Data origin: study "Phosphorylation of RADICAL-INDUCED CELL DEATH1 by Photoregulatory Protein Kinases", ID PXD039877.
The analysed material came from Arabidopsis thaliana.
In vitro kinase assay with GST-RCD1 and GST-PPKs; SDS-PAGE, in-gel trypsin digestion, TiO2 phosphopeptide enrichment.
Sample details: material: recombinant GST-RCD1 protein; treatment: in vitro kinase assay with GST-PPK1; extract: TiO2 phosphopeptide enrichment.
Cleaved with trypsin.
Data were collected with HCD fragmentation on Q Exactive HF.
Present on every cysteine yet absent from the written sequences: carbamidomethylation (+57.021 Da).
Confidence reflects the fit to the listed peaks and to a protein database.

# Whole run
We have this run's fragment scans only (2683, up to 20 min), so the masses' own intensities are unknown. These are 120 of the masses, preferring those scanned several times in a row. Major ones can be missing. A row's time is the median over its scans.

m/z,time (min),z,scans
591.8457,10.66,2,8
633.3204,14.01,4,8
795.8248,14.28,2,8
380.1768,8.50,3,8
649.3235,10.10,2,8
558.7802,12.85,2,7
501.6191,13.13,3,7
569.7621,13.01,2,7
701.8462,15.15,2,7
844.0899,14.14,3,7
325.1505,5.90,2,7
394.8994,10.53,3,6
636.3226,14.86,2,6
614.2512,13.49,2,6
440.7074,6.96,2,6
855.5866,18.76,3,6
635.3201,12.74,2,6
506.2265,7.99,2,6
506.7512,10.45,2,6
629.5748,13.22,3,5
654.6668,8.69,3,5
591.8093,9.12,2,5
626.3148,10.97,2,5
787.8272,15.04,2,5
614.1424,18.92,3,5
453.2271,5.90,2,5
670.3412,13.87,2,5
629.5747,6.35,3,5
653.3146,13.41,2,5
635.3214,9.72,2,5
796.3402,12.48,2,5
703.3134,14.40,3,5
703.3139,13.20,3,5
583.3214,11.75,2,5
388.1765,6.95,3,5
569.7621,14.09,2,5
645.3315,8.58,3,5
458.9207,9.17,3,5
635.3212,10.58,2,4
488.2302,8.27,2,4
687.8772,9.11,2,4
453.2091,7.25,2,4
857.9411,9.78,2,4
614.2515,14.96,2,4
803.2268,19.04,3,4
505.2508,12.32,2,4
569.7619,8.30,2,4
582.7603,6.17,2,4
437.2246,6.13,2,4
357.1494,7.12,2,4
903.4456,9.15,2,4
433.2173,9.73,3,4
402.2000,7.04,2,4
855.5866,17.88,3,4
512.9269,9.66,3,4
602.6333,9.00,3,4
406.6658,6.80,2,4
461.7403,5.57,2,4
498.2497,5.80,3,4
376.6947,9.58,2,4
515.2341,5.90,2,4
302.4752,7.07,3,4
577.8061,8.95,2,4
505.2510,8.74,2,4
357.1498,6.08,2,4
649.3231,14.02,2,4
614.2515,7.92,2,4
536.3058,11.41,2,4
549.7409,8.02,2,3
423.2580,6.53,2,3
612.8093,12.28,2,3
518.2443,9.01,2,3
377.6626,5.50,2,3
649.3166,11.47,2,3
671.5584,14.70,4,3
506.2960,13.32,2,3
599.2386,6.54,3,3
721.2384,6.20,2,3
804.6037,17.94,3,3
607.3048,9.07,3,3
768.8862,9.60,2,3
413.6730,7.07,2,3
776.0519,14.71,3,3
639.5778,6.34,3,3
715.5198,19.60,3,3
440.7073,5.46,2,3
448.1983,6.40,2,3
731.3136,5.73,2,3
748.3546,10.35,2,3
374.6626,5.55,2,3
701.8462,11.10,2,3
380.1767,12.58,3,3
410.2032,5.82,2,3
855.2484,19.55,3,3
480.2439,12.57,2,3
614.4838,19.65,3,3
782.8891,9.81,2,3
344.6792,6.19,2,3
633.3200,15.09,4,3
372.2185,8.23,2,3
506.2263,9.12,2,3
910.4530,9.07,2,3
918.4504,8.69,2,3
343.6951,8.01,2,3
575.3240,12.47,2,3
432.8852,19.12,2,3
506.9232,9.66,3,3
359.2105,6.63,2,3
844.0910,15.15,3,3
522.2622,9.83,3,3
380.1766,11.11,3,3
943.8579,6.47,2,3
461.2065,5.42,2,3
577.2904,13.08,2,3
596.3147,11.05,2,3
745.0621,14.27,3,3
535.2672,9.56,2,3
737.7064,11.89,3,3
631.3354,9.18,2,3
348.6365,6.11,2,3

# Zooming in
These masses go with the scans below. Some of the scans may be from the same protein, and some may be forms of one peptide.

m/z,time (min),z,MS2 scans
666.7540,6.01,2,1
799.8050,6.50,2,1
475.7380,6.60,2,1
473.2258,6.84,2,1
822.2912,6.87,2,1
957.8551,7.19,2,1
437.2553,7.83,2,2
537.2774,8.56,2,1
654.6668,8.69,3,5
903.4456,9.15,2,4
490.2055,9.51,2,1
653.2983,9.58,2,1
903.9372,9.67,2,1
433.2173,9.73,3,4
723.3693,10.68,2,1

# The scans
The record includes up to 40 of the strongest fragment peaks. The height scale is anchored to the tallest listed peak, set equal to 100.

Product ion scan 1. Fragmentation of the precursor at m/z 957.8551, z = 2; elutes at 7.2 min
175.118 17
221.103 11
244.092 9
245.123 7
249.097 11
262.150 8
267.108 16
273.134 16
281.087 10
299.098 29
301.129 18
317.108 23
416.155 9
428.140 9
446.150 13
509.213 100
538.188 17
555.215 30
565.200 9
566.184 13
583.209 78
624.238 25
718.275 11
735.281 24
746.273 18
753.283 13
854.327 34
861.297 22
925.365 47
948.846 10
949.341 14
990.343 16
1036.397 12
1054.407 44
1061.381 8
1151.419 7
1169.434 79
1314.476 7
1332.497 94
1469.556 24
Labelled peaks:
ion	m/z
y1	175.118
y2	262.150
y4	509.213
y5	624.238
y6	753.283
y7	854.327
y8	925.365
y9	1054.407
y10	1169.434
y11	1332.497
y12	1469.556
y12^2	735.281
b3	317.108
b4	446.150
b5	583.209
b6	746.273
b7	861.297
b8	990.343
b9	1061.381
y2-NH3	245.123
y9-H2O	1036.397
y10-H2O	1151.419
y11-H2O	1314.476
b3-H2O	299.098
b4-H2O	428.140
b5-H2O	565.200
b5-NH3	566.184
a5	555.215
a6	718.275
precursor-H2O^2	948.846
precursor-NH3^2	949.341
internal-NE	244.092
internal-EH-H2O	249.097
internal-EH	267.108
internal-HY-CO	273.134
internal-HY	301.129
internal-HYD	416.155
Possible sequences:
1) (fo)-SSNEHYDEATEDSCSR (0.80)
2) SS(fo)NEHYDEATEDSCSR (0.05)
3) S(fo)SNEHYDEATEDSCSR (0.05)
Too few site-determining ions to place the modification firmly.

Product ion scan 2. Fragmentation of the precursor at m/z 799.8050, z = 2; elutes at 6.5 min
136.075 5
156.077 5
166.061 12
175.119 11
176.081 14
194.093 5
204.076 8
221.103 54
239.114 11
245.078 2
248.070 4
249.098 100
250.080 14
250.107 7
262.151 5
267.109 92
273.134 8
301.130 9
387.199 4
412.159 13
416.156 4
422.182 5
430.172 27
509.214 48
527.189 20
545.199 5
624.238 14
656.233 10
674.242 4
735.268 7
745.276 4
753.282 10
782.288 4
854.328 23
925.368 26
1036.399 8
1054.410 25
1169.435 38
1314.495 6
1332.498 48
Labelled peaks:
ion	m/z
y1	175.119
y2	262.151
y3	422.182
y4	509.214
y5	624.238
y6	753.282
y7	854.328
y8	925.368
y9	1054.410
y10	1169.435
y11	1332.498
b2	267.109
b3	430.172
b4	545.199
b5	674.242
b6	745.276
y6-H2O	735.268
y9-H2O	1036.399
y11-H2O	1314.495
b2-H2O	249.098
b3-H2O	412.159
b4-H2O	527.189
b5-H2O	656.233
a2	239.114
internal-DE	245.078
internal-SC	248.070
internal-HY-CO	273.134
internal-HY	301.130
internal-HYD	416.156
immonium Y	136.075
Possible sequences:
1) EHYDEATEDSCSR (0.99)

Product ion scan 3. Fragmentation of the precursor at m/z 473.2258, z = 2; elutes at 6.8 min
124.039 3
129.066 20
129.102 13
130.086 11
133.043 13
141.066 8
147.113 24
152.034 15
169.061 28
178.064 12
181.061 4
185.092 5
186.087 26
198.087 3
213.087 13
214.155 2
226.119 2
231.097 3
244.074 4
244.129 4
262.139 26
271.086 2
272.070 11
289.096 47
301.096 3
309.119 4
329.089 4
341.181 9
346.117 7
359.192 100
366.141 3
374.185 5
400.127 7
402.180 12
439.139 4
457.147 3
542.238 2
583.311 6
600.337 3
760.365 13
Labelled peaks:
ion	m/z
y1	147.113
y2	262.139
y3	359.192
y5	600.337
y6	760.365
b2	186.087
b3	346.117
y1-H2O	129.102
y1-NH3	130.086
y2-H2O	244.129
y3-H2O	341.181
y5-NH3	583.311
b2-NH3	169.061
b3-NH3	329.089
b4-NH3	457.147
internal-PD-CO	185.092
internal-PD	213.087
internal-QC	289.096
internal-CQI	402.180
immonium C(cam)	133.043
Possible sequences:
1) GQCQIPDK (0.99)

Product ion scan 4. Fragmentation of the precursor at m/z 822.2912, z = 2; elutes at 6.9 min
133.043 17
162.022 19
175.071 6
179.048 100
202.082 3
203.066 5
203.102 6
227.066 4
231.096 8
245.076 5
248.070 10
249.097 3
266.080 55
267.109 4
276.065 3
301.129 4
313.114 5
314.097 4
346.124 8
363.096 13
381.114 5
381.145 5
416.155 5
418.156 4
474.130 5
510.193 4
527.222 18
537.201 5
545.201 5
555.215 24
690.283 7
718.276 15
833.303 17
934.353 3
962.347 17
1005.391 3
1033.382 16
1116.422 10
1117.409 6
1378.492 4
Labelled peaks:
ion	m/z
y1	179.048
y2	266.080
b2	175.071
b4	418.156
b5	555.215
b6	718.276
b7	833.303
b8	962.347
b9	1033.382
b12	1378.492
y2-H2O	248.070
y3-H2O	363.096
b5-H2O	537.201
b10-H2O	1116.422
b10-NH3	1117.409
a5	527.222
a6	690.283
a8	934.353
a9	1005.391
internal-SN	202.082
internal-DS	203.066
internal-TE-CO	203.102
internal-DE-H2O	227.066
internal-TE	231.096
internal-DE	245.076
internal-EH-H2O	249.097
internal-EH	267.109
internal-HY	301.129
internal-TED	346.124
internal-HYD	416.155
internal-EHYD	545.201
immonium C(cam)	133.043
Possible sequences:
1) SSNEHYDEATEDSC (0.99)

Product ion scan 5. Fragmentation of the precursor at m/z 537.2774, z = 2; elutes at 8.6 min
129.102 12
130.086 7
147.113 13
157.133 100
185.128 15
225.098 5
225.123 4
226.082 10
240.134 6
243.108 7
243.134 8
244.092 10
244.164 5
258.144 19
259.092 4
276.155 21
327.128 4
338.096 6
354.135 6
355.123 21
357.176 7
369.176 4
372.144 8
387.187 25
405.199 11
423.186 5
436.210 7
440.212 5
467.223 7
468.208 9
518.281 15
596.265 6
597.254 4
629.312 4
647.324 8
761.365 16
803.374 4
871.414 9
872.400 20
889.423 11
Labelled peaks:
ion	m/z
y1	147.113
y2	276.155
y3	405.199
y4	518.281
y5	647.324
y6	761.365
y7	889.423
b2	185.128
y1-H2O	129.102
y1-NH3	130.086
y2-H2O	258.144
y3-H2O	387.187
y5-H2O	629.312
y7-H2O	871.414
y7-NH3	872.400
y7-H2O^2	436.210
a2	157.133
internal-EL-H2O	225.123
internal-NE-H2O	226.082
internal-QN	243.108
internal-EL	243.134
internal-NE	244.092
internal-EE	259.092
internal-NEL	357.176
Possible sequences:
1) AIQNELEEK (0.99)

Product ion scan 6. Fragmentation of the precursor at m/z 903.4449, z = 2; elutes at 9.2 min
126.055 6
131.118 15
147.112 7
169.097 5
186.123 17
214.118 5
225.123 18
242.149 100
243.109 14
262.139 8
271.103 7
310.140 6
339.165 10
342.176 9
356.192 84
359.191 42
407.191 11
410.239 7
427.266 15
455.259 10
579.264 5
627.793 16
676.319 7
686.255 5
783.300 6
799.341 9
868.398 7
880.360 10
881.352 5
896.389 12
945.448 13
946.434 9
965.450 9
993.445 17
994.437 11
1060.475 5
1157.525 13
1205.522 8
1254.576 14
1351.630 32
Compared with scan 3, this peptide measures about 860.44 Da heavier. Recurring here: scan 3's y1, y2 and y3.
Labelled peaks:
ion	m/z
y1	147.112
y2	262.139
y3	359.191
y8	945.448
y9	1060.475
y10	1157.525
y10^2	579.264
y11	1254.576
y11^2	627.793
y12	1351.630
y12^2	676.319
b2	242.149
b3	356.192
b4	455.259
b2-NH3	225.123
b3-NH3	339.165
a4	427.266
internal-NV-CO	186.123
internal-NV	214.118
internal-QN	243.109
internal-PPN(deam)	310.140
internal-QNV	342.176
internal-PPPN(deam)	407.191
internal-PN(deam)GQCQ	686.255
Possible sequences:
1) LQNVPPPN(deam)GQCQIPDK (0.90)

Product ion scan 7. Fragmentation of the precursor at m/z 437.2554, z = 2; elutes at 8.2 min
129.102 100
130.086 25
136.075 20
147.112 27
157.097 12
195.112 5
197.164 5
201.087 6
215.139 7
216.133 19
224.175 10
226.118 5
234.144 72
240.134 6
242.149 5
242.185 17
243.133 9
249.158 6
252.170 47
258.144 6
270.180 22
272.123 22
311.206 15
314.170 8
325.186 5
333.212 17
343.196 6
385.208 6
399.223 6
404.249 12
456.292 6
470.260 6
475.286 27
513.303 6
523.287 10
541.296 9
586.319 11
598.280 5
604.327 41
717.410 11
Labelled peaks:
ion	m/z
y1	147.112
y2	234.144
y3	333.212
y4	404.249
y5	475.286
y6	604.327
y7	717.410
b1	157.097
b2	270.180
b3	399.223
b4	470.260
b5	541.296
y1-NH3	130.086
y2-H2O	216.133
y6-H2O	586.319
b2-H2O	252.170
b5-H2O	523.287
a1	129.102
a2	242.185
a5	513.303
internal-EA	201.087
internal-LE-CO	215.139
internal-AVS-H2O	240.134
internal-AAV	242.149
internal-LE	243.133
internal-AVS	258.144
internal-EAA	272.123
internal-LEA	314.170
internal-LEAA	385.208
Possible sequences:
1) (fo)-KLEAAVSK (0.75)
2) K(fo)LEAAVSK (0.15)
Too few site-determining ions to place the modification firmly.

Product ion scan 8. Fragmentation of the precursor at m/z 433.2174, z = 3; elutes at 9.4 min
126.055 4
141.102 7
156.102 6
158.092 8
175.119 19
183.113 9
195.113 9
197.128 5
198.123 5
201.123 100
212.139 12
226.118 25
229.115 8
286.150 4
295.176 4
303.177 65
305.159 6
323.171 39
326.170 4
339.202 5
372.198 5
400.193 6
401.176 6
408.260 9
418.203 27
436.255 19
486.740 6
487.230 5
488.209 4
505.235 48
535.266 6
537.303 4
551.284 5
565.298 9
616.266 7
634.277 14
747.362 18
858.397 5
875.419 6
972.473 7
Labelled peaks:
ion	m/z
y1	175.119
y3	303.177
y4	418.203
y5	505.235
y6	634.277
y7	747.362
y8	875.419
y9	972.473
y9^2	486.740
y10^2	535.266
b2	229.115
b3	326.170
b5	551.284
y1-NH3	158.092
y3-NH3	286.150
y4-H2O	400.193
y4-NH3	401.176
y5-H2O	487.230
y5-NH3	488.209
y6-H2O	616.266
y8-NH3	858.397
a2	201.123
internal-PP	195.113
internal-PQ-CO	198.123
internal-PQ	226.118
internal-PPQ	323.171
internal-PQL	339.202
internal-LPPQ	436.255
internal-PPQLE	565.298
Possible sequences:
1) DLPPQLESN(deam)GAR (0.99)

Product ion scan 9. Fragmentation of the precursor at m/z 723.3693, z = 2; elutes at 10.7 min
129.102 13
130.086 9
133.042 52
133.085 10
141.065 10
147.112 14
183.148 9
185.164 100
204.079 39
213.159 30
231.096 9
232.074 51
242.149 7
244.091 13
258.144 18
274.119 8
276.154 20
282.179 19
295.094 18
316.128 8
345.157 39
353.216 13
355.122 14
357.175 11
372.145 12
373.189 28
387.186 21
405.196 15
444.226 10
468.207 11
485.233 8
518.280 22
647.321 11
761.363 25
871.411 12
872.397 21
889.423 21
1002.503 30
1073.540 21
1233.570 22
Relative to scan 5, the neutral mass is about 372.18 Da heavier. The peaks in common include scan 5's y1, y2, y3, y4, y5, y6 and y7.
Labelled peaks:
ion	m/z
y1	147.112
y2	276.154
y3	405.196
y4	518.280
y5	647.321
y6	761.363
y7	889.423
y8	1002.503
y9	1073.540
y10	1233.570
b2	213.159
b3	373.189
b4	444.226
y1-H2O	129.102
y1-NH3	130.086
y2-H2O	258.144
y3-H2O	387.186
y7-H2O	871.411
y7-NH3	872.397
a2	185.164
internal-CA-CO	204.079
internal-CA	232.074
internal-IQ	242.149
internal-NE	244.091
internal-IC	274.119
internal-ICA	345.157
internal-NEL	357.175
internal-IQNE	485.233
immonium C(cam)	133.042
Possible sequences:
1) VICAIQNELEEK (0.99)

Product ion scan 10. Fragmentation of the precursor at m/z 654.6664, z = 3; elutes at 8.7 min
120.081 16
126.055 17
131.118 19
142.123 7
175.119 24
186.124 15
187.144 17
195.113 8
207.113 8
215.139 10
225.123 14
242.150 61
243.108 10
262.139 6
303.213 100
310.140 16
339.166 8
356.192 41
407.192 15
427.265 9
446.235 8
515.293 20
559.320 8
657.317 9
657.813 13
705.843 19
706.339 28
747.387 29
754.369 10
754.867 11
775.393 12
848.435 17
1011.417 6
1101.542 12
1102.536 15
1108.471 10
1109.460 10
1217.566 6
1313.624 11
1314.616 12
Compared with scan 6, the neutral mass is about 156.10 Da heavier. Recurring here: scan 6's b2 and b3. Moved by the same mass, divided by the ion's charge: that scan's y1 to 303.213 (y2 here), y3 to 515.293 (y4 here), y8 to 1101.542 (y9 here), y10 to 1313.624 (y11 here), y10^2 to 657.317 (y11^2 here).
Labelled peaks:
ion	m/z
y1	175.119
y2	303.213
y4	515.293
y9	1101.542
y11	1313.624
y11^2	657.317
y12^2	705.843
y13^2	754.369
b2	242.150
b3	356.192
b2-NH3	225.123
b3-NH3	339.166
internal-PP	195.113
internal-QN	243.108
internal-PPN(deam)	310.140
internal-PPPN(deam)	407.192
y11^2+i	657.813
y12^2+i	706.339
y13^2+i	754.867
y9+i	1102.536
Possible sequences:
1) LQNVPPPN(deam)GQCQIPDKR (0.90)
2) LQNVPPPNGQCQ(deam)IPDKR (0.05)
Too few site-determining ions to place the modification firmly.

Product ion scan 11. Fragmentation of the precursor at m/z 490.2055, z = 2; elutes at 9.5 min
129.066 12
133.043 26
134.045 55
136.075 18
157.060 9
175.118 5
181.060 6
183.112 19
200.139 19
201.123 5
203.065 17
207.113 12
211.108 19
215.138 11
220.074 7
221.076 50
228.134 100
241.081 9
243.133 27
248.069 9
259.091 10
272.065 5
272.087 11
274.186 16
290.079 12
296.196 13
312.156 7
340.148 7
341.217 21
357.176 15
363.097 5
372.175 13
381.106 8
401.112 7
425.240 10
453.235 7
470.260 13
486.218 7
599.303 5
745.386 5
Labelled peaks:
ion	m/z
y1	134.045
y2	221.076
y3	381.106
b2	228.134
b3	341.217
b4	470.260
b5	599.303
y2-H2O	203.065
y3-H2O	363.097
b2-NH3	211.108
b4-NH3	453.235
a2	200.139
internal-LE-CO	215.138
internal-CS-CO	220.074
internal-EE-H2O	241.081
internal-LE	243.133
internal-CS	248.069
internal-EE	259.091
internal-EC	290.079
internal-NLE	357.176
internal-LEE	372.175
internal-NLEE	486.218
immonium C(cam)	133.043
Possible sequences:
1) LNLEECSD (0.99)

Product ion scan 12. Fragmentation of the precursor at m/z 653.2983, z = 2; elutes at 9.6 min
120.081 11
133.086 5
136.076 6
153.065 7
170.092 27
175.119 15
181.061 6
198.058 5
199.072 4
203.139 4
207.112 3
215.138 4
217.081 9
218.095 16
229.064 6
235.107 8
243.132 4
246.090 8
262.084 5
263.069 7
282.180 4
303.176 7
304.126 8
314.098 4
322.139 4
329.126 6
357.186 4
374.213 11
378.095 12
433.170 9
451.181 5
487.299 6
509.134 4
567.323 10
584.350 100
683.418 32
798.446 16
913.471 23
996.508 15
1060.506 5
Labelled peaks:
ion	m/z
y1	175.119
y2	303.176
y3	374.213
y4	487.299
y5	584.350
y6	683.418
y7	798.446
y8	913.471
y9	1060.506
b2	246.090
y3-NH3	357.186
y5-NH3	567.323
y9-CH4SO	996.508
b2-NH3	229.064
b3-CH4SO	329.126
a2	218.095
internal-M(ox)D	263.069
internal-PLA	282.180
internal-M(ox)DD	378.095
internal-MM(ox)DD	509.134
Possible sequences:
1) NMM(ox)DDVPLAQR (0.99)

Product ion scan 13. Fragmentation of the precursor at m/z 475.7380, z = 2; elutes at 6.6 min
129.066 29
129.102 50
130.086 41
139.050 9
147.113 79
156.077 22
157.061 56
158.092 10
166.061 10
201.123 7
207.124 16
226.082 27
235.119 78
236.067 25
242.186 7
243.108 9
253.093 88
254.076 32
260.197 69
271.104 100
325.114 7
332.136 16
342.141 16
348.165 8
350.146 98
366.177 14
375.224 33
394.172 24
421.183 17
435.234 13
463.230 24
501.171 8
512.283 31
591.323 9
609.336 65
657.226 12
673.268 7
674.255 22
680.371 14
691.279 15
Labelled peaks:
ion	m/z
y1	147.113
y2	260.197
y3	375.224
y4	512.283
y5	609.336
y6	680.371
b1	157.061
b2	271.104
b3	342.141
b6	691.279
y1-H2O	129.102
y1-NH3	130.086
y2-H2O	242.186
y5-H2O	591.323
b2-H2O	253.093
b2-NH3	254.076
b3-NH3	325.114
b4-H2O	421.183
b6-H2O	673.268
b6-NH3	674.255
b7-NH3^2	394.172
a1	129.066
a2	243.108
internal-PH-CO	207.124
internal-PH	235.119
internal-PHD	350.146
internal-HDI	366.177
internal-PHDI	463.230
Possible sequences:
1) (fo)-QNAPHDIK (0.80)

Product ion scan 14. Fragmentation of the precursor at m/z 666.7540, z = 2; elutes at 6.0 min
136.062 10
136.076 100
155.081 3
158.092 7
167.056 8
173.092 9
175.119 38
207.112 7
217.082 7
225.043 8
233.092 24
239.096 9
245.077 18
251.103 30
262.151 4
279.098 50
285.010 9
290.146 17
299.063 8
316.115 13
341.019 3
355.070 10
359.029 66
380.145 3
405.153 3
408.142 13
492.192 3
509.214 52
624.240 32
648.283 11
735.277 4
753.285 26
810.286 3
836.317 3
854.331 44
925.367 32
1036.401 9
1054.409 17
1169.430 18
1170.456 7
Against scan 2, the neutral mass is about 266.10 Da lighter. Shared peaks include that scan's y2, y4, y5, y6, y7, y8, y9 and y10. Shifted by that mass: that scan's b4 to 279.098 (b2 here), b5 to 408.142 (b3 here).
Labelled peaks:
ion	m/z
y1	175.119
y2	262.151
y4	509.214
y5	624.240
y6	753.285
y7	854.331
y8	925.367
y9	1054.409
y10	1169.430
b2	279.098
b3	408.142
y1-NH3	158.092
y3-NH3	405.153
y4-NH3	492.192
y6-H2O	735.277
y7-H2O	836.317
y9-H2O	1036.401
a2	251.103
a3	380.145
internal-AT-H2O	155.081
internal-AT	173.092
internal-DE-CO	217.082
internal-DE	245.077
internal-DEA	316.115
immonium Y	136.076
Possible sequences:
1) YDEATEDSCSR (0.99)

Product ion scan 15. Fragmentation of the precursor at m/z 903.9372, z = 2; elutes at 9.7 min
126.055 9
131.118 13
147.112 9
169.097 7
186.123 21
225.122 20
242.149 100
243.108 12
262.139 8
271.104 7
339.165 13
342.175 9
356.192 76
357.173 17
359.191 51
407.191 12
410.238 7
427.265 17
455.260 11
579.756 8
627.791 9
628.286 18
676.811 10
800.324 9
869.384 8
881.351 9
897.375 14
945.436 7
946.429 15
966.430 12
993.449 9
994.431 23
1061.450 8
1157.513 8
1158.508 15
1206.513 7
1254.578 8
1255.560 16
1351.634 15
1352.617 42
Against scan 6, the neutral mass is about 0.98 Da heavier. Shared peaks include scan 6's b2, b3, b4, y1, y2 and y3. Moved by the same mass, divided by the ion's charge: scan 6's y8 to 946.429, y9 to 1061.450, y10 to 1158.508, y10^2 to 579.756, y11 to 1255.560.
Labelled peaks:
ion	m/z
y1	147.112
y2	262.139
y3	359.191
y8	946.429
y9	1061.450
y10	1158.508
y10^2	579.756
y11	1255.560
y11^2	628.286
y12	1352.617
y12^2	676.811
b2	242.149
b3	356.192
b4	455.260
b2-NH3	225.122
b3-NH3	339.165
a4	427.265
internal-QN	243.108
internal-QNV	342.175
internal-PPPN(deam)	407.191
Possible sequences:
1) LQNVPPPN(deam)GQCQ(deam)IPDK (0.50)
2) LQNVPPPN(deam)GQ(deam)CQIPDK (0.45)
Too few site-determining ions to place the modification firmly.

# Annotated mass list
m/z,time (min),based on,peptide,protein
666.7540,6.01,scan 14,YDEATEDSCSR,RCD1
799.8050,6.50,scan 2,EHYDEATEDSCSR,RCD1
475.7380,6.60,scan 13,(fo)-QNAPHDIK (uncertain),"RCD1, if the peptide is right"
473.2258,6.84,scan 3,GQCQIPDK,RCD1
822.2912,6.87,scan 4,SSNEHYDEATEDSC,RCD1
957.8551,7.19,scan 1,(fo)-SSNEHYDEATEDSCSR (site uncertain),RCD1
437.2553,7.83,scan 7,(fo)-KLEAAVSK (site uncertain),RCD1
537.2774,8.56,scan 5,AIQNELEEK,RCD1
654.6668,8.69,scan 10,LQNVPPPN(deam)GQCQIPDKR (site uncertain),RCD1
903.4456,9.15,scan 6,LQNVPPPN(deam)GQCQIPDK,RCD1
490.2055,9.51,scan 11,LNLEECSD,RCD1
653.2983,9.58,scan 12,NMM(ox)DDVPLAQR,RCD1
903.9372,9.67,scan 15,LQNVPPPN(deam)GQCQ(deam)IPDK (site uncertain),RCD1
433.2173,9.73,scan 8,DLPPQLESN(deam)GAR,a variant or close relative of RCD1
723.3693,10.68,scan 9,VICAIQNELEEK,RCD1

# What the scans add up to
- Scans 1, 2, 3, 4, 5, 6, 7, 8, 9, 10, 11, 12, 14 and 15: 13 peptides of Inactive poly [ADP-ribose] polymerase RCD1 (RCD1, Q8RY59) or of its close relatives. Scan 13 may belong here too.